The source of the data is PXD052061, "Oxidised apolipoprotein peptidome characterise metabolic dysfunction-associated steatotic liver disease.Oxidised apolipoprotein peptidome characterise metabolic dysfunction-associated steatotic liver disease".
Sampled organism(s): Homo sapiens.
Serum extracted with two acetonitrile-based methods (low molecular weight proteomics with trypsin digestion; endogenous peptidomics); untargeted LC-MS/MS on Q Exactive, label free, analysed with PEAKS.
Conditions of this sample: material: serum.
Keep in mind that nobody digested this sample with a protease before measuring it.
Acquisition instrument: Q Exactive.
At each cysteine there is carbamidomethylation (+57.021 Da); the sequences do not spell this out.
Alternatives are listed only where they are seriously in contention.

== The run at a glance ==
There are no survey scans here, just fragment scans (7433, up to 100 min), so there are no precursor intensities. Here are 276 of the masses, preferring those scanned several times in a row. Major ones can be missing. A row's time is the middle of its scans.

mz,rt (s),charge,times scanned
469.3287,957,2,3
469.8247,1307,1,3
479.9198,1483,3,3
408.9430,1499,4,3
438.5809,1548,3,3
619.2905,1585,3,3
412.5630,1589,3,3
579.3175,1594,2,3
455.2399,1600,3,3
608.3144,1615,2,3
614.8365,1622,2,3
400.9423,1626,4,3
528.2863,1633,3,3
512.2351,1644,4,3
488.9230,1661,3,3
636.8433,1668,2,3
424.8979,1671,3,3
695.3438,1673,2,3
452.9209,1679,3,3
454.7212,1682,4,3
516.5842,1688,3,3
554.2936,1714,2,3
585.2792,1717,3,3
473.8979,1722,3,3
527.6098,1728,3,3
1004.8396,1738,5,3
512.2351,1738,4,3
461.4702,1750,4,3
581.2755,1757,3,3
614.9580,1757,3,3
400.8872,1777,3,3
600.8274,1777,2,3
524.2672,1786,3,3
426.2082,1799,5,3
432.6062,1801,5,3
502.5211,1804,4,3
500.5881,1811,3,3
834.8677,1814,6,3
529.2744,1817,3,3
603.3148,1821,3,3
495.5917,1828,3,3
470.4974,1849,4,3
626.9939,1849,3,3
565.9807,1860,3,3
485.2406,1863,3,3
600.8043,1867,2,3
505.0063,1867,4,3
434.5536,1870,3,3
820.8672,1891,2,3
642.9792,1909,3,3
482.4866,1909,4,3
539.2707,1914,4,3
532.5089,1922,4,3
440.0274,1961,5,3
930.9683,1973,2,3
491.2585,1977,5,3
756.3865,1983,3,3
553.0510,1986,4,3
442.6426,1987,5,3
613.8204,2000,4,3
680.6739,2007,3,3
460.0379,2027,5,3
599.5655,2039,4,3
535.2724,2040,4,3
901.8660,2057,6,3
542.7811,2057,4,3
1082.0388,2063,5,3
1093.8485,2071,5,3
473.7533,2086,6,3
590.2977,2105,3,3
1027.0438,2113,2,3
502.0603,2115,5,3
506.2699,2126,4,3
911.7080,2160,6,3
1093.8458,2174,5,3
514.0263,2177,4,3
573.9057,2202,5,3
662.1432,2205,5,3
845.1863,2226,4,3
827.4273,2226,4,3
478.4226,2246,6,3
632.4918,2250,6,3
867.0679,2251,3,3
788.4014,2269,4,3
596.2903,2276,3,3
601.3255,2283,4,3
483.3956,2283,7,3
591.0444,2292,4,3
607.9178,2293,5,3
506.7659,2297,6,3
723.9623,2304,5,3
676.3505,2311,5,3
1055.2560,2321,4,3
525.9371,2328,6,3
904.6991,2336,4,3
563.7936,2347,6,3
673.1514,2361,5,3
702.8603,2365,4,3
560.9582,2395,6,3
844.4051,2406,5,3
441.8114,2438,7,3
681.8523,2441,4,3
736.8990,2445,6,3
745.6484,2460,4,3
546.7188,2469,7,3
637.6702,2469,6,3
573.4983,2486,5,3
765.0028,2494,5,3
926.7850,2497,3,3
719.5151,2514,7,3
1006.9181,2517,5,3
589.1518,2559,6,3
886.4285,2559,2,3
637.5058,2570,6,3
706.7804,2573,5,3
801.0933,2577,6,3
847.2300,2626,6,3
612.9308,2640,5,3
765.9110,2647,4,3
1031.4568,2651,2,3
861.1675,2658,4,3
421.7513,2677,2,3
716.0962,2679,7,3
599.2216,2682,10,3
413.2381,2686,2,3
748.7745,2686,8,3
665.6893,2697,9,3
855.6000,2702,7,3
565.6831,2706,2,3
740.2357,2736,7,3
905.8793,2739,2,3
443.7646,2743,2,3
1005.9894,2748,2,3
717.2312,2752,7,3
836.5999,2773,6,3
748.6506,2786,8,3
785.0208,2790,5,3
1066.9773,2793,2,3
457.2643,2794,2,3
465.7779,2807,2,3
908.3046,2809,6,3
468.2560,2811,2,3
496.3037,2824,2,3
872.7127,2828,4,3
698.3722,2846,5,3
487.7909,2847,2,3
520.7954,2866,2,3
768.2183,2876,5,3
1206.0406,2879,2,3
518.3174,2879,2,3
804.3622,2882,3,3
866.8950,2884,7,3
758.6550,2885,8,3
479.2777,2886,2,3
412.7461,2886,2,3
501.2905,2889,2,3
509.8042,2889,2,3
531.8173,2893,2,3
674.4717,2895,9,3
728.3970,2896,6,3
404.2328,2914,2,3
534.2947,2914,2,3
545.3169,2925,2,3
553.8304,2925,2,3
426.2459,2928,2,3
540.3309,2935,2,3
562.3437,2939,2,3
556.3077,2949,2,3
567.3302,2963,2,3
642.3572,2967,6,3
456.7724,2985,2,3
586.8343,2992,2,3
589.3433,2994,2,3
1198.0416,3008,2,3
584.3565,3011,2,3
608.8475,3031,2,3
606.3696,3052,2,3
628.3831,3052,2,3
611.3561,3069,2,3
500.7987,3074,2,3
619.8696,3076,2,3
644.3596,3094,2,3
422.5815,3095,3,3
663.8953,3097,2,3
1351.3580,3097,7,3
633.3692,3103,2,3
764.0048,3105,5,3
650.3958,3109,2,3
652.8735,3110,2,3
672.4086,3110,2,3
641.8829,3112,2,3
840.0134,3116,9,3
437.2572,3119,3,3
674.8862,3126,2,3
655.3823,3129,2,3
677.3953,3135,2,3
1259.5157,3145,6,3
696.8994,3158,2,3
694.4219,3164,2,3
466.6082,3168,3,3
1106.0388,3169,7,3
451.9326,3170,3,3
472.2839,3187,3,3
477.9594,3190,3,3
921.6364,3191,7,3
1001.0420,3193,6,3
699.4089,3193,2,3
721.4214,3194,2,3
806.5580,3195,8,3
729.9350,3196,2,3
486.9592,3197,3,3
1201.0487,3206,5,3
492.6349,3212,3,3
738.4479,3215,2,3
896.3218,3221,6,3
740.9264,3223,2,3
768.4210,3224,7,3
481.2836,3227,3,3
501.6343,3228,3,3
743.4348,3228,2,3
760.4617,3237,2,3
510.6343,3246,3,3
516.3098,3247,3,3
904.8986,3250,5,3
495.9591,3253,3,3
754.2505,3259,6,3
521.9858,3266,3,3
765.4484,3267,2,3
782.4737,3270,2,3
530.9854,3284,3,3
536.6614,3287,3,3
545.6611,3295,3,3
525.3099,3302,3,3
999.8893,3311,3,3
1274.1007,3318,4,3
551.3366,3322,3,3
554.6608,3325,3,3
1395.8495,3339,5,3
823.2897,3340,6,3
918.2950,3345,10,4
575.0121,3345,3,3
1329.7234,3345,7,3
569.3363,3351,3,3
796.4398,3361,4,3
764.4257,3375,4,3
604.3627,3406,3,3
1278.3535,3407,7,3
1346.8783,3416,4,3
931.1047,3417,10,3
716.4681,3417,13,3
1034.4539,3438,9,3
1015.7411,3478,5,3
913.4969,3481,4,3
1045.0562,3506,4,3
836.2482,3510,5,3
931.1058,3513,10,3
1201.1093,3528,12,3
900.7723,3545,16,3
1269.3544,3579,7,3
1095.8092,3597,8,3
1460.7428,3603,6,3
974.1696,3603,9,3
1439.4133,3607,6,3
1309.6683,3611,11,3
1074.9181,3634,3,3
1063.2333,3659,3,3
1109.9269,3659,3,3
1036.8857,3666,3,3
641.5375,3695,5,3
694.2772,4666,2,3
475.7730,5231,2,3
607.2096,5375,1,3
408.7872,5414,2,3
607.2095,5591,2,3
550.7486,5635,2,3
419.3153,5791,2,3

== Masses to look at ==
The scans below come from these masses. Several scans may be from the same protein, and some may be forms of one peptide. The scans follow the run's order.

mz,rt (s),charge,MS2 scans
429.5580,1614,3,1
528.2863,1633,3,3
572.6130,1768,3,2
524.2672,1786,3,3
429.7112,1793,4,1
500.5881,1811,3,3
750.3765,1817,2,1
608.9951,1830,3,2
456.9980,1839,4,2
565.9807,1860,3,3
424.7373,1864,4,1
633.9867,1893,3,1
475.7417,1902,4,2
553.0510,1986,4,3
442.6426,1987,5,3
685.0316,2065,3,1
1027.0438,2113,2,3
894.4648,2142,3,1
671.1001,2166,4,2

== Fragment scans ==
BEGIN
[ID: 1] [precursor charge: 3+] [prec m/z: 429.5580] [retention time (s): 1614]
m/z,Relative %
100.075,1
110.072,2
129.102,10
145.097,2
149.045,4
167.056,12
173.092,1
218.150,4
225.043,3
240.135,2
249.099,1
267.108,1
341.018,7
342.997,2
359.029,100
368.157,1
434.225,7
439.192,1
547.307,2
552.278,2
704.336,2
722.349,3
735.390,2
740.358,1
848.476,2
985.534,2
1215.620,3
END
Fragment ions: 218.150 (y2+), 434.225 (y4+), 547.307 (y5+), 735.390 (y7+), 848.476 (y8+), 985.534 (y9+), 1215.620 (y11+), 173.092 (b2+), 439.192 (b4+), 552.278 (b5+), 740.358 (b7+), 722.349 (b7-H2O+), 145.097 (a2+), 110.072 (imm H)
Top candidate: ATEHLSTLSEKA
Match confidence: firm

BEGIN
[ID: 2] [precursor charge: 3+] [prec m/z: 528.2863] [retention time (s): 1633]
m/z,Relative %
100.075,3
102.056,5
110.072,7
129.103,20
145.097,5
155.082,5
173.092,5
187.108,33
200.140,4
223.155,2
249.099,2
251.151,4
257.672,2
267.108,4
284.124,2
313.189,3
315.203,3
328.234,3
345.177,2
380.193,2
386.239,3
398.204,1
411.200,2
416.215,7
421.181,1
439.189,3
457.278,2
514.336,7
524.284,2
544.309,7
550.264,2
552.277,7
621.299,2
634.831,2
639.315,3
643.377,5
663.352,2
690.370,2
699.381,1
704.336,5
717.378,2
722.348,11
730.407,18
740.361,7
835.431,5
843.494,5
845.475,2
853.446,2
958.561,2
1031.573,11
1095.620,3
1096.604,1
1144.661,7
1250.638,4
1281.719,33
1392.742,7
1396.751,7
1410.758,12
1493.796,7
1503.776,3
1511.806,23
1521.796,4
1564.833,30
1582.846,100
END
Compared with scan 1, this peptide measures about 296.18 Da heavier. The peaks in common include that scan's b2+, b4+, b5+ and b7+. Shifted by that mass: scan 1's y2+ to 514.336 (y5+ here), y4+ to 730.407 (y7+ here), y5+ to 843.494 (y8+ here), y7+ to 1031.573 (y10+ here), y8+ to 1144.661 (y11+ here).
Fragment ions: 187.108 (y2+), 315.203 (y3+), 386.239 (y4+), 514.336 (y5+), 257.672 (y5++), 643.377 (y6+), 730.407 (y7+), 843.494 (y8+), 1031.573 (y10+), 1144.661 (y11+), 1281.719 (y12+), 1410.758 (y13+), 1511.806 (y14+), 173.092 (b2+), 439.189 (b4+), 552.277 (b5+), 639.315 (b6+), 740.361 (b7+), 853.446 (b8+), 634.831 (b12++), 1396.751 (b13+), 1493.796 (b14+), 313.189 (y6-H2O++), 1392.742 (y13-H2O+), 155.082 (b2-H2O+), 284.124 (b3-H2O+), 421.181 (b4-H2O+), 621.299 (b6-H2O+), 722.348 (b7-H2O+), 835.431 (b8-H2O+), 1250.638 (b12-H2O+), 690.370 (b13-NH3++), 145.097 (a2+), 411.200 (a4+), 524.284 (a5+), 1582.846 (precursor+), 200.140 (internal KA), 223.155 (internal HL-CO), 249.099 (internal EH-H2O), 251.151 (internal HL), 267.108 (internal EH), 328.234 (internal KAK), 345.177 (internal SEK), 380.193 (internal EHL), 416.215 (internal SEKA), 457.278 (internal EKAK), 102.056 (imm E), 110.072 (imm H)
Top candidate: ATEHLSTLSEKAKPA
Match confidence: firm

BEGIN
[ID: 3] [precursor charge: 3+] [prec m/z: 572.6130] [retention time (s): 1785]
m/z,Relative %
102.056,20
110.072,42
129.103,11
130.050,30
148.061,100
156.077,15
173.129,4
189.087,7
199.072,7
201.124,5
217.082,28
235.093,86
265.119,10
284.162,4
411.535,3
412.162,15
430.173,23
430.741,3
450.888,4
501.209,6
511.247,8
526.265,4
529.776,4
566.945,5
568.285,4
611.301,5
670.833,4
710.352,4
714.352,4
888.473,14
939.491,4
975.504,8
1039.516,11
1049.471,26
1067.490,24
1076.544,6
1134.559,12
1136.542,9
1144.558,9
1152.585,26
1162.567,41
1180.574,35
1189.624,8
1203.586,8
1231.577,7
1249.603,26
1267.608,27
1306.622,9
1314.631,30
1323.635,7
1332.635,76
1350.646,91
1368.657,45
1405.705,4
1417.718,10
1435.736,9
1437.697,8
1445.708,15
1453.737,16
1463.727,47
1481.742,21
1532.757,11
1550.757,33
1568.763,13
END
Fragment ions: 148.061 (y1+), 235.093 (y2+), 430.173 (b3+), 501.209 (b4+), 1067.490 (b9+), 1180.574 (b10+), 1267.608 (b11+), 1368.657 (b12+), 1481.742 (b13+), 1568.763 (b14+), 130.050 (y1-H2O+), 217.082 (y2-H2O+), 1405.705 (y13-H2O+), 412.162 (b3-H2O+), 1162.567 (b10-H2O+), 1249.603 (b11-H2O+), 1350.646 (b12-H2O+), 1463.727 (b13-H2O+), 1550.757 (b14-H2O+), 102.056 (a1+), 265.119 (a2+), 1152.585 (a10+), 1453.737 (a13+), 173.129 (internal LS-CO), 189.087 (internal ST), 201.124 (internal LS), 110.072 (imm H)
Top candidate: EYHAKATEHLSTLSE
Match confidence: firm

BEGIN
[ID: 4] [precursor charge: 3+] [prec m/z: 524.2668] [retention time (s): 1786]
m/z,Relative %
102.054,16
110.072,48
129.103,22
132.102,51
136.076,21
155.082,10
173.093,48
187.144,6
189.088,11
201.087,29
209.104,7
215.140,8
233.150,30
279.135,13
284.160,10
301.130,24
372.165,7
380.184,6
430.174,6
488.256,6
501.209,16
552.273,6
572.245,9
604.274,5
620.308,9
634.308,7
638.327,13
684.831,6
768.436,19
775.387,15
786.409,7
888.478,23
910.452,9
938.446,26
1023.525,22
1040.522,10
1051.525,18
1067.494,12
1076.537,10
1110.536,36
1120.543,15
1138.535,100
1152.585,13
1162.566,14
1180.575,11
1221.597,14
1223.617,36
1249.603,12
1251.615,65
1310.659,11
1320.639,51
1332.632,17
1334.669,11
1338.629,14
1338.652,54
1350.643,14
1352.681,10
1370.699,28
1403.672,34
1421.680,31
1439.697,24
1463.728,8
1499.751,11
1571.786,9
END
Fragment ions: 132.102 (y1+), 233.150 (y2+), 1370.699 (y12+), 1499.751 (y13+), 201.087 (b2+), 501.209 (b4+), 572.245 (b5+), 1138.535 (b10+), 1251.615 (b11+), 1338.652 (b12+), 1439.697 (b13+), 215.140 (y2-H2O+), 1320.639 (b12-H2O+), 1421.680 (b13-H2O+), 173.093 (a2+), 1110.536 (a10+), 1223.617 (a11+), 1310.659 (a12+), 189.088 (internal ST), 209.104 (internal HA), 301.130 (internal YH), 372.165 (internal YHA), 430.174 (internal EYH), 102.054 (imm E), 110.072 (imm H), 136.076 (imm Y)
Top candidate: AEYHAKATEHLSTL
Match confidence: firm

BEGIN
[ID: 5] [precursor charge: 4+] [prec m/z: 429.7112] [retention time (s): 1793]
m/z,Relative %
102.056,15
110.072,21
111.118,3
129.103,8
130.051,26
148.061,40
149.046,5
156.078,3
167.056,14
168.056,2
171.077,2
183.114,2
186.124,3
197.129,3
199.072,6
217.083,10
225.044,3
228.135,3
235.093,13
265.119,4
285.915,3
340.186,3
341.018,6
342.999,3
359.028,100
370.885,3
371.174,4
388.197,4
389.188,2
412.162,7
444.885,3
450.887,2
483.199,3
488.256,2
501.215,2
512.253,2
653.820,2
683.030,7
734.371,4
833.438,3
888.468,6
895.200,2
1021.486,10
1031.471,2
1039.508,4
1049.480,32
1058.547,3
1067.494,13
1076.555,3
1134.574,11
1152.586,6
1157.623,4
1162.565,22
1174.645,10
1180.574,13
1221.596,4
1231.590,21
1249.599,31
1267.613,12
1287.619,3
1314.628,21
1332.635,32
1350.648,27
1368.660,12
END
The same neutral mass as scan 3, in a different charge state and at about the same time. Shared peaks include scan 3's b4+, b9+, b10+, b11+, b12+, y1+ and y2+.
Fragment ions: 148.061 (y1+), 235.093 (y2+), 501.215 (b4+), 1067.494 (b9+), 1180.574 (b10+), 1267.613 (b11+), 1368.660 (b12+), 130.051 (y1-H2O+), 217.083 (y2-H2O+), 412.162 (b3-H2O+), 483.199 (b4-H2O+), 1049.480 (b9-H2O+), 1162.565 (b10-H2O+), 1249.599 (b11-H2O+), 1350.648 (b12-H2O+), 102.056 (a1+), 265.119 (a2+), 1152.586 (a10+), 110.072 (imm H)
Top candidate: EYHAKATEHLSTLSE
Match confidence: firm

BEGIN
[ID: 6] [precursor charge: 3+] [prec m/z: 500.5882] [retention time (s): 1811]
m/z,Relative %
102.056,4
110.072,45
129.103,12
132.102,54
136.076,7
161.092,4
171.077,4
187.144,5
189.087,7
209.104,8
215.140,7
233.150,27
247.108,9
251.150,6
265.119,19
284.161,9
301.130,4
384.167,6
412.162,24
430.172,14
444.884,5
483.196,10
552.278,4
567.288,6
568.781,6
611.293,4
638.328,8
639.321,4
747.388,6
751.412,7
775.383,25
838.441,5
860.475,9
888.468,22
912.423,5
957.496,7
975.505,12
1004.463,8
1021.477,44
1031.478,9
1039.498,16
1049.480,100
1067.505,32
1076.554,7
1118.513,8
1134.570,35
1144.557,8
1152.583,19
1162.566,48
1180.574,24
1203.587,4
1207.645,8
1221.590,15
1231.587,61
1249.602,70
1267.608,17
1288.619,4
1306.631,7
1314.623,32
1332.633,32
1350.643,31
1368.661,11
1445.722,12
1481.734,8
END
Relative to scan 4, this peptide measures about 71.04 Da lighter. Recurring here: that scan's y1+ and y2+. Moved by the same mass: scan 4's b4+ to 430.172 (b3+ here), b10+ to 1067.505 (b9+ here), b11+ to 1180.574 (b10+ here), b12+ to 1267.608 (b11+ here), b13+ to 1368.661 (b12+ here).
Fragment ions: 132.102 (y1+), 233.150 (y2+), 1207.645 (y11+), 430.172 (b3+), 1067.505 (b9+), 1180.574 (b10+), 1267.608 (b11+), 1368.661 (b12+), 215.140 (y2-H2O+), 412.162 (b3-H2O+), 483.196 (b4-H2O+), 611.293 (b5-H2O+), 912.423 (b8-H2O+), 1049.480 (b9-H2O+), 1162.566 (b10-H2O+), 1249.602 (b11-H2O+), 1350.643 (b12-H2O+), 102.056 (a1+), 265.119 (a2+), 1039.498 (a9+), 1152.583 (a10+), 161.092 (internal ST-CO), 171.077 (internal ST-H2O), 189.087 (internal ST), 209.104 (internal HA), 251.150 (internal HL), 301.130 (internal YH), 110.072 (imm H), 136.076 (imm Y)
Top candidate: EYHAKATEHLSTL
Match confidence: firm

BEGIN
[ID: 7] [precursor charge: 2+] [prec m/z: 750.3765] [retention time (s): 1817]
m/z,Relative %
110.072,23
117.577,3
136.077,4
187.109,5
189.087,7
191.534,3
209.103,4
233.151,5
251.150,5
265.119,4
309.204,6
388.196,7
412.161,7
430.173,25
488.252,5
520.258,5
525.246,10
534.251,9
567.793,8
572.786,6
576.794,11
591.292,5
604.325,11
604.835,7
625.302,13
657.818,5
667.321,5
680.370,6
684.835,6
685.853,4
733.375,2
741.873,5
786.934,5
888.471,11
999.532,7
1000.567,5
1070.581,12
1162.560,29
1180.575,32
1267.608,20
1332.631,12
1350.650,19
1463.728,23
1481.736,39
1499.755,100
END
The same neutral mass as scan 6, in a different charge state and at about the same time. The peaks in common include that scan's b3+, b10+, b11+ and y2+.
Fragment ions: 233.151 (y2+), 999.532 (y9+), 1070.581 (y10+), 604.325 (y11++), 685.853 (y12++), 430.173 (b3+), 534.251 (b9++), 1180.575 (b10+), 1267.608 (b11+), 684.835 (b12++), 412.161 (b3-H2O+), 525.246 (b9-H2O++), 1162.560 (b10-H2O+), 625.302 (b11-H2O++), 1350.650 (b12-H2O+), 265.119 (a2+), 741.873 (precursor-NH3++), 1499.755 (precursor+), 189.087 (internal ST), 209.103 (internal HA), 251.150 (internal HL), 110.072 (imm H), 136.077 (imm Y)
Top candidate: EYHAKATEHLSTL
Match confidence: firm

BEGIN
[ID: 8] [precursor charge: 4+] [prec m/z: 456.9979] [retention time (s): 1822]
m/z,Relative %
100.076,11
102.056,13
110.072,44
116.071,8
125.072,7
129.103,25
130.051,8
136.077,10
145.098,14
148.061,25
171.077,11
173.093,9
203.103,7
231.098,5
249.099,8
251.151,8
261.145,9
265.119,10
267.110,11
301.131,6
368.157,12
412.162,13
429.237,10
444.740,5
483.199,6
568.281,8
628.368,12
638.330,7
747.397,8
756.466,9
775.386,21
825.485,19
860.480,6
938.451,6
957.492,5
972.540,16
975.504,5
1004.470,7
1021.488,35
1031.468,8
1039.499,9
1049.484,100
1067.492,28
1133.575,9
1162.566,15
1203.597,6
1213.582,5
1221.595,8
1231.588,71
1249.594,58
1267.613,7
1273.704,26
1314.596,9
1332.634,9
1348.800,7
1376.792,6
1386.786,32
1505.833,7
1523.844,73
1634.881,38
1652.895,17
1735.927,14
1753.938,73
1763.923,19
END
Against scan 2, the neutral mass is about 242.13 Da heavier. Recurring here: scan 2's b2+. Moved by the same mass: that scan's y2+ to 429.237 (y4+ here), y4+ to 628.368 (y6+ here), y5+ to 756.466 (y7+ here), y7+ to 972.540 (y9+ here), y10+ to 1273.704 (y12+ here).
Fragment ions: 148.061 (y1+), 261.145 (y2+), 429.237 (y4+), 628.368 (y6+), 756.466 (y7+), 972.540 (y9+), 1273.704 (y12+), 1386.786 (y13+), 1523.844 (y14+), 1652.895 (y15+), 1753.938 (y16+), 173.093 (b2+), 747.397 (b14++), 130.051 (y1-H2O+), 1505.833 (y14-H2O+), 1634.881 (y15-H2O+), 1735.927 (y16-H2O+), 145.098 (a2+), 368.157 (internal TEH), 102.056 (imm E), 110.072 (imm H)
Top candidate: ATEHLSTLSEKAKPALE
Match confidence: firm

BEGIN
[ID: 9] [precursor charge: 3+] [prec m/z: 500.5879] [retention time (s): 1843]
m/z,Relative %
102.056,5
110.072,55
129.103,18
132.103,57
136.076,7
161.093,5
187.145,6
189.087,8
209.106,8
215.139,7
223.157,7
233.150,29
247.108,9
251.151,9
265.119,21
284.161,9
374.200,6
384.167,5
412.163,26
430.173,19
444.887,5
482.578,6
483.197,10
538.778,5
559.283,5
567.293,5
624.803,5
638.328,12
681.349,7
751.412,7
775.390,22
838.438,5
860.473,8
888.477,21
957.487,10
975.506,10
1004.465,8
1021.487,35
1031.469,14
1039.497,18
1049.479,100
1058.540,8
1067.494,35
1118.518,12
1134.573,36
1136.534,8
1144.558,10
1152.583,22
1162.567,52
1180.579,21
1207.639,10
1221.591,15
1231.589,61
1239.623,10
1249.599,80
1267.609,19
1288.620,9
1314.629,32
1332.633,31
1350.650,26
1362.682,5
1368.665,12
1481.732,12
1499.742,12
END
The same precursor as scan 6. Recurring here: scan 6's b3+, b9+, b10+, b11+, b12+, y1+, y2+ and y11+.
Fragment ions: 132.103 (y1+), 233.150 (y2+), 1207.639 (y11+), 430.173 (b3+), 1067.494 (b9+), 1180.579 (b10+), 1267.609 (b11+), 1368.665 (b12+), 215.139 (y2-H2O+), 412.163 (b3-H2O+), 483.197 (b4-H2O+), 1049.479 (b9-H2O+), 1162.567 (b10-H2O+), 1249.599 (b11-H2O+), 1350.650 (b12-H2O+), 102.056 (a1+), 265.119 (a2+), 1039.497 (a9+), 1152.583 (a10+), 1239.623 (a11+), 161.093 (internal ST-CO), 189.087 (internal ST), 209.106 (internal HA), 223.157 (internal HL-CO), 251.151 (internal HL), 110.072 (imm H), 136.076 (imm Y)
Top candidate: EYHAKATEHLSTL
Match confidence: firm

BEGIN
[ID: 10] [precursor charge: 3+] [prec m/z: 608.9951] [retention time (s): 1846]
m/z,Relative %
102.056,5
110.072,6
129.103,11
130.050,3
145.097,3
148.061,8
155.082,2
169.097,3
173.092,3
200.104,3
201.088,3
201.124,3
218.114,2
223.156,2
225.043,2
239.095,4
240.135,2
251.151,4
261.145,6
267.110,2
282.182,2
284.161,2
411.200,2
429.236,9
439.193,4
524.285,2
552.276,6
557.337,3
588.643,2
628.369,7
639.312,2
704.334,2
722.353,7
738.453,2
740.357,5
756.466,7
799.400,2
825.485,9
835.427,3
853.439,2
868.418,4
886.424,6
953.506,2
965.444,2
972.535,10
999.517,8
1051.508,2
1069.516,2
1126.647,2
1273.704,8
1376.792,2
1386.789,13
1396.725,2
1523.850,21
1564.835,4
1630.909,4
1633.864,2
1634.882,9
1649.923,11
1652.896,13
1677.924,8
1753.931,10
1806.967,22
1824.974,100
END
Same neutral mass as scan 8, in a different charge state and at about the same time. Shared peaks include that scan's y6+, y7+, y9+, y12+, y13+, y14+, y15+ and y16+.
Fragment ions: 148.061 (y1+), 261.145 (y2+), 429.236 (y4+), 557.337 (y5+), 628.369 (y6+), 756.466 (y7+), 972.535 (y9+), 1273.704 (y12+), 1386.789 (y13+), 1523.850 (y14+), 1652.896 (y15+), 1753.931 (y16+), 173.092 (b2+), 439.193 (b4+), 552.276 (b5+), 639.312 (b6+), 740.357 (b7+), 853.439 (b8+), 1069.516 (b10+), 1564.835 (b15+), 1677.924 (b16+), 130.050 (y1-H2O+), 738.453 (y7-H2O+), 1634.882 (y15-H2O+), 155.082 (b2-H2O+), 722.353 (b7-H2O+), 835.427 (b8-H2O+), 1051.508 (b10-H2O+), 145.097 (a2+), 411.200 (a4+), 524.285 (a5+), 1649.923 (a16+), 1824.974 (precursor+), 169.097 (internal PA), 201.124 (internal LS), 223.156 (internal HL-CO), 251.151 (internal HL), 267.110 (internal EH), 282.182 (internal PAL), 102.056 (imm E), 110.072 (imm H)
Top candidate: ATEHLSTLSEKAKPALE
Match confidence: firm

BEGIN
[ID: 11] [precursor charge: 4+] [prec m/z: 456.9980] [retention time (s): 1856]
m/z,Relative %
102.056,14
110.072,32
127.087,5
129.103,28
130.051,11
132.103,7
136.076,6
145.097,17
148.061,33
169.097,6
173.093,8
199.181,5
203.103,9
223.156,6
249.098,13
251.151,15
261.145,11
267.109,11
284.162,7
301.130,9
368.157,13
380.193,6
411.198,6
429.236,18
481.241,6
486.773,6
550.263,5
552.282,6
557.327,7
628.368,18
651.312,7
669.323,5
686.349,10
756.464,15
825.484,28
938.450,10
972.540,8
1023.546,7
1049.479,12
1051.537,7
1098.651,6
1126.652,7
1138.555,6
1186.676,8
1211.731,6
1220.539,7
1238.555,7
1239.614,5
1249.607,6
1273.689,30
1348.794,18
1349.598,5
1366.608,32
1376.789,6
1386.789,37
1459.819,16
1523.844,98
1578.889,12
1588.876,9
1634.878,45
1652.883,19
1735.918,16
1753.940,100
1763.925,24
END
The same precursor as scan 8. Shared peaks include scan 8's y4+, y6+, y7+, y9+, y13+, y14+, y15+ and y16+.
Fragment ions: 148.061 (y1+), 261.145 (y2+), 429.236 (y4+), 557.327 (y5+), 628.368 (y6+), 756.464 (y7+), 972.540 (y9+), 486.773 (y9++), 1186.676 (y11+), 1386.789 (y13+), 1523.844 (y14+), 1652.883 (y15+), 1753.940 (y16+), 173.093 (b2+), 552.282 (b5+), 130.051 (y1-H2O+), 1634.878 (y15-H2O+), 1735.918 (y16-H2O+), 145.097 (a2+), 169.097 (internal PA), 223.156 (internal HL-CO), 249.098 (internal EH-H2O), 251.151 (internal HL), 267.109 (internal EH), 368.157 (internal TEH), 380.193 (internal EHL), 481.241 (internal TEHL), 102.056 (imm E), 110.072 (imm H)
Top candidate: ATEHLSTLSEKAKPALE
Match confidence: firm

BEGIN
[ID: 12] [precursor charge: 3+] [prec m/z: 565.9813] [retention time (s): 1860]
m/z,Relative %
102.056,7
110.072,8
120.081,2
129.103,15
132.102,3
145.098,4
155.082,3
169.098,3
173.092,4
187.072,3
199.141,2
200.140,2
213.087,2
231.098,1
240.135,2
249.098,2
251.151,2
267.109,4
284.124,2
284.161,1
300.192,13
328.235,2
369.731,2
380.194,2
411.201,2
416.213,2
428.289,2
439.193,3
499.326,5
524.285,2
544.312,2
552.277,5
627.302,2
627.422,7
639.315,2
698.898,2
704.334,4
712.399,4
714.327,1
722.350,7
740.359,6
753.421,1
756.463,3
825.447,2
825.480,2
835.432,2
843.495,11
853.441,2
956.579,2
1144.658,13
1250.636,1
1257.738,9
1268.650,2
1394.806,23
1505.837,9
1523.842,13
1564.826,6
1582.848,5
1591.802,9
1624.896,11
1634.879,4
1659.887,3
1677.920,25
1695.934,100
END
Relative to scan 2, the neutral mass is about 113.09 Da heavier. Recurring here: that scan's b2+, b4+, b5+, b6+, b7+ and b8+. Moved by the same mass: that scan's y2+ to 300.192 (y3+ here), y3+ to 428.289 (y4+ here), y4+ to 499.326 (y5+ here), y5+ to 627.422 (y6+ here), y6+ to 756.463 (y7+ here).
Fragment ions: 132.102 (y1+), 300.192 (y3+), 428.289 (y4+), 499.326 (y5+), 627.422 (y6+), 756.463 (y7+), 843.495 (y8+), 956.579 (y9+), 1144.658 (y11+), 1257.738 (y12+), 1394.806 (y13+), 1523.842 (y14+), 1624.896 (y15+), 173.092 (b2+), 439.193 (b4+), 552.277 (b5+), 639.315 (b6+), 740.359 (b7+), 853.441 (b8+), 1268.650 (b12+), 1564.826 (b15+), 369.731 (y7-H2O++), 825.480 (y8-H2O+), 1505.837 (y14-H2O+), 753.421 (y14-H2O++), 155.082 (b2-H2O+), 284.124 (b3-H2O+), 722.350 (b7-H2O+), 835.432 (b8-H2O+), 1250.636 (b12-H2O+), 145.098 (a2+), 411.201 (a4+), 524.285 (a5+), 825.447 (a8+), 1695.934 (precursor+), 169.098 (internal PA), 200.140 (internal KA), 213.087 (internal TE-H2O), 231.098 (internal TE), 249.098 (internal EH-H2O), 251.151 (internal HL), 267.109 (internal EH), 328.235 (internal KAK), 380.194 (internal EHL), 416.213 (internal SEKA), 102.056 (imm E), 110.072 (imm H)
Top candidate: ATEHLSTLSEKAKPAL
Match confidence: firm

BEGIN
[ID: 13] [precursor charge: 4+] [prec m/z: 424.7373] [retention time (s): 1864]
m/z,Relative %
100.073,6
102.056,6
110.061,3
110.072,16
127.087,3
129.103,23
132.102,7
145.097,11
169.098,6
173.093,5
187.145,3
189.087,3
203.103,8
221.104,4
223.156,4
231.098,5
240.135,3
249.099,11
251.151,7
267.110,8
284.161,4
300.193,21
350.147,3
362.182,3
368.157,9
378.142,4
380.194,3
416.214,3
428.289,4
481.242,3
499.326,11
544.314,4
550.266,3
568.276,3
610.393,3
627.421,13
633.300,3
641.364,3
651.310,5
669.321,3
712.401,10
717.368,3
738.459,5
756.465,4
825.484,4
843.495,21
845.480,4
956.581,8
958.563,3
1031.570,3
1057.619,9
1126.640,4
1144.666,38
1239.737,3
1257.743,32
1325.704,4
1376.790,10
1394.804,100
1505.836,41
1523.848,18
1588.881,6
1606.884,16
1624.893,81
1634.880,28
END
Same neutral mass as scan 12, in a different charge state and at about the same time. Recurring here: that scan's y7+, y8+, y9+, y11+, y12+, y13+, y14+ and y15+.
Fragment ions: 132.102 (y1+), 300.193 (y3+), 428.289 (y4+), 499.326 (y5+), 627.421 (y6+), 756.465 (y7+), 843.495 (y8+), 956.581 (y9+), 1057.619 (y10+), 1144.666 (y11+), 1257.743 (y12+), 1394.804 (y13+), 1523.848 (y14+), 1624.893 (y15+), 173.093 (b2+), 610.393 (y6-NH3+), 738.459 (y7-H2O+), 825.484 (y8-H2O+), 1126.640 (y11-H2O+), 1239.737 (y12-H2O+), 1376.790 (y13-H2O+), 1505.836 (y14-H2O+), 1606.884 (y15-H2O+), 145.097 (a2+), 169.098 (internal PA), 189.087 (internal ST), 203.103 (internal TE-CO), 223.156 (internal HL-CO), 231.098 (internal TE), 249.099 (internal EH-H2O), 251.151 (internal HL), 267.110 (internal EH), 350.147 (internal TEH-H2O), 362.182 (internal EHL-H2O), 368.157 (internal TEH), 380.194 (internal EHL), 416.214 (internal SEKA), 481.242 (internal TEHL), 102.056 (imm E), 110.072 (imm H)
Top candidate: ATEHLSTLSEKAKPAL
Match confidence: firm

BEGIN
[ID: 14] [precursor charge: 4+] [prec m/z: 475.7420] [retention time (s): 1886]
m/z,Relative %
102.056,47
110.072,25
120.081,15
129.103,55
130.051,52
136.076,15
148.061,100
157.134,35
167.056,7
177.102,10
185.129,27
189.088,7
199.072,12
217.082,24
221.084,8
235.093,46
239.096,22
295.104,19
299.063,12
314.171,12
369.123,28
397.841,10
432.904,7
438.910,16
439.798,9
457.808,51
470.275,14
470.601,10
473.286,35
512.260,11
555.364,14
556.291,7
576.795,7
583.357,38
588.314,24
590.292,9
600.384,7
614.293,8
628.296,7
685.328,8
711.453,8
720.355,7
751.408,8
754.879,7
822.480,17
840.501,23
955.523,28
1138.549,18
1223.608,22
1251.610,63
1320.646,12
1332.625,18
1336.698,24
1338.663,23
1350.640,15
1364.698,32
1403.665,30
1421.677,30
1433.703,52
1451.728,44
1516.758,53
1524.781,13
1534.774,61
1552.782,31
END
Compared with scan 3, the neutral mass is about 184.12 Da heavier. Recurring here: scan 3's y1+ and y2+. Shifted by that mass: that scan's b3+ to 614.293 (b5+ here), b4+ to 685.328 (b6+ here), b9+ to 1251.610 (b11+ here), b10+ to 1364.698 (b12+ here), b11+ to 1451.728 (b13+ here).
Fragment ions: 148.061 (y1+), 235.093 (y2+), 185.129 (b2+), 314.171 (b3+), 614.293 (b5+), 685.328 (b6+), 1251.610 (b11+), 1364.698 (b12+), 1451.728 (b13+), 1552.782 (b14+), 130.051 (y1-H2O+), 217.082 (y2-H2O+), 1433.703 (b13-H2O+), 1534.774 (b14-H2O+), 157.134 (a2+), 1336.698 (a12+), 1524.781 (a14+), 189.088 (internal ST), 102.056 (imm E), 110.072 (imm H), 136.076 (imm Y)
Top candidate: LAEYHAKATEHLSTLSE
Match confidence: firm

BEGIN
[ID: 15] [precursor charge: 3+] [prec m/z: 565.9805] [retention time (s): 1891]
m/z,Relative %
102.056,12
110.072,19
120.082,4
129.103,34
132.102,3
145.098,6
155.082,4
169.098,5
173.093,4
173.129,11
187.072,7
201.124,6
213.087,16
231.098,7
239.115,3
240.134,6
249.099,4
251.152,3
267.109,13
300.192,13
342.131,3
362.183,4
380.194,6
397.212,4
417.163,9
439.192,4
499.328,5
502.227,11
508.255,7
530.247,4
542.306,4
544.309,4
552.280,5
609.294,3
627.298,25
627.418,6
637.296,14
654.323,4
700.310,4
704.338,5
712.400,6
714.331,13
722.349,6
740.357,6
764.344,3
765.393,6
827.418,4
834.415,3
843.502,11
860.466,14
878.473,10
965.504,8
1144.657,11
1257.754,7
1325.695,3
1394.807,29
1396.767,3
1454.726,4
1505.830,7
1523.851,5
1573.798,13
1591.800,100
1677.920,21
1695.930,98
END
Same neutral mass as scan 13, in a different charge state and at about the same time. The peaks in common include scan 13's y3+, y5+, y6+, y8+, y11+, y12+, y13+ and y14+.
Fragment ions: 132.102 (y1+), 300.192 (y3+), 499.328 (y5+), 627.418 (y6+), 843.502 (y8+), 1144.657 (y11+), 1257.754 (y12+), 1394.807 (y13+), 1523.851 (y14+), 542.306 (y15+++), 173.093 (b2+), 439.192 (b4+), 552.280 (b5+), 740.357 (b7+), 1396.767 (b13+), 1505.830 (y14-H2O+), 155.082 (b2-H2O+), 722.349 (b7-H2O+), 145.098 (a2+), 1695.930 (precursor+), 362.183 (internal EHL-H2O), 380.194 (internal EHL), 102.056 (imm E), 110.072 (imm H)
Top candidate: ATEHLSTLSEKAKPAL
Match confidence: firm

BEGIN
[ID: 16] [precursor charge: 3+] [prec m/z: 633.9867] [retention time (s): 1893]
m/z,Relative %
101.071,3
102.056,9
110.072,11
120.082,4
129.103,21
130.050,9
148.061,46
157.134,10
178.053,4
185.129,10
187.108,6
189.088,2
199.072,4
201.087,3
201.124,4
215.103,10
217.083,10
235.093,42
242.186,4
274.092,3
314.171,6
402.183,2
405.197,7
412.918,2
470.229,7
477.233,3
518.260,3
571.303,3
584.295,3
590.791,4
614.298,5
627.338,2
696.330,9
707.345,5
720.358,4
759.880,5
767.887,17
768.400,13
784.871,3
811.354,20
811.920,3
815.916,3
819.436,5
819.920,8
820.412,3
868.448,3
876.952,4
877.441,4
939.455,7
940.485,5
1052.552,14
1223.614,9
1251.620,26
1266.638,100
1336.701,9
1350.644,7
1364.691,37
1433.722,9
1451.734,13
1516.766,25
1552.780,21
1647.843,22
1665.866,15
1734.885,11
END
The same neutral mass as scan 14, at another charge and at about the same time. The peaks in common include that scan's b3+, b5+, b11+, b12+, b13+, b14+, y1+ and y2+.
Fragment ions: 148.061 (y1+), 235.093 (y2+), 185.129 (b2+), 314.171 (b3+), 477.233 (b4+), 614.298 (b5+), 1251.620 (b11+), 1364.691 (b12+), 1451.734 (b13+), 1552.780 (b14+), 1665.866 (b15+), 876.952 (b16++), 130.050 (y1-H2O+), 217.083 (y2-H2O+), 1433.722 (b13-H2O+), 767.887 (b14-H2O++), 1647.843 (b15-H2O+), 1734.885 (b16-H2O+), 157.134 (a2+), 1223.614 (a11+), 1336.701 (a12+), 189.088 (internal ST), 201.087 (internal AE), 201.124 (internal LS), 102.056 (imm E), 110.072 (imm H)
Top candidate: LAEYHAKATEHLSTLSE
Match confidence: firm

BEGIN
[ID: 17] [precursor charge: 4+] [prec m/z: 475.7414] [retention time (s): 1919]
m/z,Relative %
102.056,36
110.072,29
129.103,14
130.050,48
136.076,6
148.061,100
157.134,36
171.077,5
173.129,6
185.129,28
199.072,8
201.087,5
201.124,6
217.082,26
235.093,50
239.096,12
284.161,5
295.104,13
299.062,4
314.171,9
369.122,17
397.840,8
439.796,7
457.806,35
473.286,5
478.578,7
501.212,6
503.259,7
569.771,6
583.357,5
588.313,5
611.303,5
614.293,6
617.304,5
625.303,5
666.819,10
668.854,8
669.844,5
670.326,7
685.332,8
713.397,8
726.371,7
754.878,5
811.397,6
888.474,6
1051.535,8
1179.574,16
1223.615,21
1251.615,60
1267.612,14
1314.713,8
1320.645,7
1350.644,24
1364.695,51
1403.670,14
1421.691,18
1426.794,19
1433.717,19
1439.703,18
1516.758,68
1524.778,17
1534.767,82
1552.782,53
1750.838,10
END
The same neutral mass as scan 16, in a different charge state and at about the same time. Recurring here: that scan's b2+, b3+, b5+, b11+, b12+, b14+, y1+ and y2+.
Fragment ions: 148.061 (y1+), 235.093 (y2+), 185.129 (b2+), 314.171 (b3+), 614.293 (b5+), 685.332 (b6+), 1251.615 (b11+), 1364.695 (b12+), 726.371 (b13++), 1552.782 (b14+), 130.050 (y1-H2O+), 217.082 (y2-H2O+), 617.304 (b11-H2O++), 1433.717 (b13-H2O+), 1534.767 (b14-H2O+), 157.134 (a2+), 1223.615 (a11+), 1524.778 (a14+), 173.129 (internal LS-CO), 201.087 (internal AE), 201.124 (internal LS), 501.212 (internal AEYH), 102.056 (imm E), 110.072 (imm H), 136.076 (imm Y)
Top candidate: LAEYHAKATEHLSTLSE
Match confidence: firm

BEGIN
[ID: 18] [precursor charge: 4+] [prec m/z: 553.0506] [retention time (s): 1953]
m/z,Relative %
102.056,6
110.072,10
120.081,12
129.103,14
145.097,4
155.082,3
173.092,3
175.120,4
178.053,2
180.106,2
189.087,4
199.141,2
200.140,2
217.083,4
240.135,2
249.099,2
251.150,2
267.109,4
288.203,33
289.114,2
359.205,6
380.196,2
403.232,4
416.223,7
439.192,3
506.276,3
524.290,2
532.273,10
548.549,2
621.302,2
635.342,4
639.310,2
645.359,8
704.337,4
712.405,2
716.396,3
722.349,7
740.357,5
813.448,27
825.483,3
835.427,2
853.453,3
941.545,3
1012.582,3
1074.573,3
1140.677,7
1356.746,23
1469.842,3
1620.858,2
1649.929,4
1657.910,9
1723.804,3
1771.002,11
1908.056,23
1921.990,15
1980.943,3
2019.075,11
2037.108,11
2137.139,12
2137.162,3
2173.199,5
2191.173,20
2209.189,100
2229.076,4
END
Against scan 10, this peptide measures about 384.21 Da heavier. Shared peaks include that scan's b2+, b4+, b6+, b7+ and b8+. Moved by the same mass: scan 10's y1+ to 532.273 (y4+ here), y2+ to 645.359 (y5+ here), y4+ to 813.448 (y7+ here), y5+ to 941.545 (y8+ here), y6+ to 1012.582 (y9+ here).
Fragment ions: 175.120 (y1+), 288.203 (y2+), 403.232 (y3+), 532.273 (y4+), 645.359 (y5+), 716.396 (y6+), 813.448 (y7+), 941.545 (y8+), 1012.582 (y9+), 1140.677 (y10+), 1356.746 (y12+), 1469.842 (y13+), 1657.910 (y15+), 1771.002 (y16+), 1908.056 (y17+), 2037.108 (y18+), 173.092 (b2+), 439.192 (b4+), 639.310 (b6+), 740.357 (b7+), 853.453 (b8+), 1921.990 (b18+), 2019.075 (y18-H2O+), 155.082 (b2-H2O+), 621.302 (b6-H2O+), 722.349 (b7-H2O+), 835.427 (b8-H2O+), 145.097 (a2+), 548.549 (precursor-H2O++++), 2209.189 (precursor+), 189.087 (internal ST), 200.140 (internal KA), 217.083 (internal SE), 249.099 (internal EH-H2O), 251.150 (internal HL), 267.109 (internal EH), 380.196 (internal EHL), 102.056 (imm E), 110.072 (imm H)
Top candidate: ATEHLSTLSEKAKPALEDLR
Match confidence: firm

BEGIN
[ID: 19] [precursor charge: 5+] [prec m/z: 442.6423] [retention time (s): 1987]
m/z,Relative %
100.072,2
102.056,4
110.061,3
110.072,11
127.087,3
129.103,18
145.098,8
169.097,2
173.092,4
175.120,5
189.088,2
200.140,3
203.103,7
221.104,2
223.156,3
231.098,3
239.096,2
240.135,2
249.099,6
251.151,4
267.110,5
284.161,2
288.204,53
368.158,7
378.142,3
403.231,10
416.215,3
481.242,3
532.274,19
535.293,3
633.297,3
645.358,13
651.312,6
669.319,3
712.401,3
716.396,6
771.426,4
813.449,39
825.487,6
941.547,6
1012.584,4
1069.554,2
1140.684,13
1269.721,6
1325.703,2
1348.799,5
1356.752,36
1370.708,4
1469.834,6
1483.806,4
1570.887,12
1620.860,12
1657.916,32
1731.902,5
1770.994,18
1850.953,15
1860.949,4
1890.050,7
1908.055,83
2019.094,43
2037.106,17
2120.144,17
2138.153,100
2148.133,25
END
Same neutral mass as scan 18, at another charge. Shared peaks include that scan's y9+, y10+, y12+, y13+, y15+, y16+, y17+ and y18+.
Fragment ions: 175.120 (y1+), 288.204 (y2+), 403.231 (y3+), 532.274 (y4+), 645.358 (y5+), 716.396 (y6+), 813.449 (y7+), 941.547 (y8+), 1012.584 (y9+), 1140.684 (y10+), 1269.721 (y11+), 1356.752 (y12+), 1469.834 (y13+), 1570.887 (y14+), 1657.916 (y15+), 1770.994 (y16+), 1908.055 (y17+), 2037.106 (y18+), 2138.153 (y19+), 173.092 (b2+), 1890.050 (y17-H2O+), 2019.094 (y18-H2O+), 2120.144 (y19-H2O+), 145.098 (a2+), 169.097 (internal PA), 189.088 (internal ST), 200.140 (internal KA), 203.103 (internal TE-CO), 223.156 (internal HL-CO), 231.098 (internal TE), 249.099 (internal EH-H2O), 251.151 (internal HL), 267.110 (internal EH), 368.158 (internal TEH), 416.215 (internal SEKA), 481.242 (internal TEHL), 102.056 (imm E), 110.072 (imm H)
Top candidate: ATEHLSTLSEKAKPALEDLR
Match confidence: firm

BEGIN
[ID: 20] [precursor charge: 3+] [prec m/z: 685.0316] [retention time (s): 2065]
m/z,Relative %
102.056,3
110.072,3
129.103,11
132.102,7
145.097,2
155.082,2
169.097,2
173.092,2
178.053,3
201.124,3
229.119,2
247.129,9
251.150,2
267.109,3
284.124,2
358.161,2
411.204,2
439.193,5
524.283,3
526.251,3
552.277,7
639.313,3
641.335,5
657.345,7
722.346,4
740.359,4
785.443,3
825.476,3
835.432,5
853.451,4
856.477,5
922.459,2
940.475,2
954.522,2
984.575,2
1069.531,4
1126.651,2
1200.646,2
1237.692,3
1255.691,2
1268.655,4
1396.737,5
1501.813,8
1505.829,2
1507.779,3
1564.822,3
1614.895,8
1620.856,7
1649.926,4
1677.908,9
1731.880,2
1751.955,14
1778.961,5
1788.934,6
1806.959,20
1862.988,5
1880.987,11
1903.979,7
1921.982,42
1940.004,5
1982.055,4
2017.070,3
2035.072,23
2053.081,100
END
Relative to scan 18, this peptide measures about 156.10 Da lighter. Shared peaks include scan 18's b2+, b4+, b6+, b7+, b8+ and b18+. Shifted by that mass: scan 18's y2+ to 132.102 (y1+ here), y3+ to 247.129 (y2+ here), y7+ to 657.345 (y6+ here), y8+ to 785.443 (y7+ here), y9+ to 856.477 (y8+ here).
Fragment ions: 132.102 (y1+), 247.129 (y2+), 657.345 (y6+), 785.443 (y7+), 856.477 (y8+), 984.575 (y9+), 1200.646 (y11+), 1501.813 (y14+), 1614.895 (y15+), 1751.955 (y16+), 1880.987 (y17+), 1982.055 (y18+), 173.092 (b2+), 439.193 (b4+), 552.277 (b5+), 639.313 (b6+), 740.359 (b7+), 853.451 (b8+), 940.475 (b9+), 1268.655 (b12+), 1396.737 (b13+), 1564.822 (b15+), 1677.908 (b16+), 1806.959 (b17+), 1921.982 (b18+), 229.119 (y2-H2O+), 358.161 (y3-H2O+), 1862.988 (y17-H2O+), 155.082 (b2-H2O+), 284.124 (b3-H2O+), 722.346 (b7-H2O+), 835.432 (b8-H2O+), 922.459 (b9-H2O+), 526.251 (b10-H2O++), 1788.934 (b17-H2O+), 1903.979 (b18-H2O+), 145.097 (a2+), 524.283 (a5+), 1649.926 (a16+), 1778.961 (a17+), 2053.081 (precursor+), 169.097 (internal PA), 201.124 (internal LS), 251.150 (internal HL), 267.109 (internal EH), 102.056 (imm E), 110.072 (imm H)
Top candidate: ATEHLSTLSEKAKPALEDL
Match confidence: firm

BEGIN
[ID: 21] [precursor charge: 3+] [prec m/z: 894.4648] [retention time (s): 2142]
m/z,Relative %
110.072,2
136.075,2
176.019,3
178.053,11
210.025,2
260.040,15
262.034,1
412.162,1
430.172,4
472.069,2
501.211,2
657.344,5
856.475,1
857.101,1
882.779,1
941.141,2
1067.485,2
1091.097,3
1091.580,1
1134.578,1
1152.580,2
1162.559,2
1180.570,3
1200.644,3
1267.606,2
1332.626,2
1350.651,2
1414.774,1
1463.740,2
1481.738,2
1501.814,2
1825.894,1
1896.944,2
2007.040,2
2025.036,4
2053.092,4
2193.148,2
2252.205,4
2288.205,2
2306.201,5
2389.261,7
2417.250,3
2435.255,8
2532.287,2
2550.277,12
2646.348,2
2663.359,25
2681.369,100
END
Compared with scan 20, this peptide measures about 628.30 Da heavier. Shared peaks include that scan's y6+, y8+, y11+ and y14+. Moved by the same mass: scan 20's b4+ to 1067.485 (b9+ here), b5+ to 1180.570 (b10+ here), b6+ to 1267.606 (b11+ here), b8+ to 1481.738 (b13+ here), b12+ to 1896.944 (b17+ here).
Fragment ions: 657.344 (y6+), 856.475 (y8+), 1200.644 (y11+), 1414.774 (y13+), 1501.814 (y14+), 2053.092 (y19+), 1091.097 (y20++), 2252.205 (y21+), 2389.261 (y22+), 430.172 (b3+), 501.211 (b4+), 1067.485 (b9+), 1180.570 (b10+), 1267.606 (b11+), 1481.738 (b13+), 1825.894 (b16+), 1896.944 (b17+), 2025.036 (b18+), 2193.148 (b20+), 2306.201 (b21+), 2435.255 (b22+), 2550.277 (b23+), 412.162 (b3-H2O+), 1162.559 (b10-H2O+), 1350.651 (b12-H2O+), 1463.740 (b13-H2O+), 2007.040 (b18-H2O+), 2288.205 (b21-H2O+), 2417.250 (b22-H2O+), 2532.287 (b23-H2O+), 1152.580 (a10+), 2681.369 (precursor+), 110.072 (imm H), 136.075 (imm Y)
Top candidate: EYHAKATEHLSTLSEKAKPALEDL
Match confidence: firm

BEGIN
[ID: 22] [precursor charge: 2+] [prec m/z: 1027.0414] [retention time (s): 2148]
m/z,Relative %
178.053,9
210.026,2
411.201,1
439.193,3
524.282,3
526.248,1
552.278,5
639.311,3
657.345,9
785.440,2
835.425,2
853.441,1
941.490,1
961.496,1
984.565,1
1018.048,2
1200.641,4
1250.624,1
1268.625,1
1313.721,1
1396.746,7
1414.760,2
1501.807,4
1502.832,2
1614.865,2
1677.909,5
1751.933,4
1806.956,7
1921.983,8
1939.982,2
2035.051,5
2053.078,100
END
Same neutral mass as scan 20, at another charge. Shared peaks include scan 20's b18+, y6+, y7+, y9+, y11+, y14+, y15+ and y16+.
Fragment ions: 657.345 (y6+), 785.440 (y7+), 984.565 (y9+), 1200.641 (y11+), 1313.721 (y12+), 1414.760 (y13+), 1501.807 (y14+), 1614.865 (y15+), 1751.933 (y16+), 439.193 (b4+), 552.278 (b5+), 639.311 (b6+), 853.441 (b8+), 1268.625 (b12+), 1396.746 (b13+), 1677.909 (b16+), 1806.956 (b17+), 1921.983 (b18+), 961.496 (b18++), 835.425 (b8-H2O+), 526.248 (b10-H2O++), 1250.624 (b12-H2O+), 411.201 (a4+), 524.282 (a5+), 1018.048 (precursor-H2O++), 2053.078 (precursor+)
Top candidate: ATEHLSTLSEKAKPALEDL
Match confidence: firm

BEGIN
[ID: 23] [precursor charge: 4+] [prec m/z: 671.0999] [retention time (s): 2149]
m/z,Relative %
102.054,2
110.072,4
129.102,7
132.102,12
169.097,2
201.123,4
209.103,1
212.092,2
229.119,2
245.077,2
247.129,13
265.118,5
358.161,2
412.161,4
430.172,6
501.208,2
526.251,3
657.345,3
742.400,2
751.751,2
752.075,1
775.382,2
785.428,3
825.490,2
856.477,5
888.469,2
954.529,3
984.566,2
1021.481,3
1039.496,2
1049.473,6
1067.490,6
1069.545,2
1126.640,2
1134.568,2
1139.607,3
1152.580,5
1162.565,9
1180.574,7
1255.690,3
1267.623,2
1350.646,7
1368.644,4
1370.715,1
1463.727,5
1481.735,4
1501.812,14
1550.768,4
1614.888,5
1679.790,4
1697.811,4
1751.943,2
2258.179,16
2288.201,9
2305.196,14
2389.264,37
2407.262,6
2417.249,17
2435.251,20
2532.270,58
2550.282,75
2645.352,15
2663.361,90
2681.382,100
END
The same neutral mass as scan 21, at another charge and at about the same time. Shared peaks include that scan's b10+, b13+, b22+, b23+, y6+, y8+, y14+ and y22+.
Fragment ions: 132.102 (y1+), 247.129 (y2+), 657.345 (y6+), 856.477 (y8+), 984.566 (y9+), 1501.812 (y14+), 1614.888 (y15+), 1751.943 (y16+), 2389.264 (y22+), 430.172 (b3+), 501.208 (b4+), 1067.490 (b9+), 1180.574 (b10+), 1368.644 (b12+), 1481.735 (b13+), 1697.811 (b15+), 2435.251 (b22+), 2550.282 (b23+), 229.119 (y2-H2O+), 358.161 (y3-H2O+), 742.400 (y14-H2O++), 412.161 (b3-H2O+), 1049.473 (b9-H2O+), 1162.565 (b10-H2O+), 1350.646 (b12-H2O+), 1463.727 (b13-H2O+), 1550.768 (b14-H2O+), 1679.790 (b15-H2O+), 2288.201 (b21-H2O+), 2417.249 (b22-H2O+), 2532.270 (b23-H2O+), 102.054 (a1+), 265.118 (a2+), 1039.496 (a9+), 1152.580 (a10+), 2407.262 (a22+), 2681.382 (precursor+), 169.097 (internal PA), 201.123 (internal LS), 209.103 (internal HA), 245.077 (internal ED), 526.251 (internal PALED), 110.072 (imm H)
Top candidate: EYHAKATEHLSTLSEKAKPALEDL
Match confidence: firm

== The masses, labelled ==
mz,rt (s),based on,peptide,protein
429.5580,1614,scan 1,ATEHLSTLSEKA,APOA1
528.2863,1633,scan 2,ATEHLSTLSEKAKPA,APOA1
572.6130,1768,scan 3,EYHAKATEHLSTLSE,APOA1
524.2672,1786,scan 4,AEYHAKATEHLSTL,APOA1
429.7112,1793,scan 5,EYHAKATEHLSTLSE,APOA1
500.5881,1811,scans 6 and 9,EYHAKATEHLSTL,APOA1
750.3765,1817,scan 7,EYHAKATEHLSTL,APOA1
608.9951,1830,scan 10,ATEHLSTLSEKAKPALE,APOA1
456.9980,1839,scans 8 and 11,ATEHLSTLSEKAKPALE,APOA1
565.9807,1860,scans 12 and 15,ATEHLSTLSEKAKPAL,APOA1
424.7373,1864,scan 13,ATEHLSTLSEKAKPAL,APOA1
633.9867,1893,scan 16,LAEYHAKATEHLSTLSE,APOA1
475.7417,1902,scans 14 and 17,LAEYHAKATEHLSTLSE,APOA1
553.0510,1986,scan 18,ATEHLSTLSEKAKPALEDLR,APOA1
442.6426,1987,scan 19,ATEHLSTLSEKAKPALEDLR,APOA1
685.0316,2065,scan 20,ATEHLSTLSEKAKPALEDL,APOA1
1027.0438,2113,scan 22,ATEHLSTLSEKAKPALEDL,APOA1
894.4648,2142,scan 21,EYHAKATEHLSTLSEKAKPALEDL,APOA1
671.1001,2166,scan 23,EYHAKATEHLSTLSEKAKPALEDL,APOA1

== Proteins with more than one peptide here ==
- Scans 1, 2, 3, 4, 5, 6, 7, 8, 9, 10, 11, 12, 13, 14, 15, 16, 17, 18, 19, 20, 21, 22 and 23: 11 peptides of Apolipoprotein A-I (APOA1, P02647). These scans cover residues 213-239 of its 267 residues.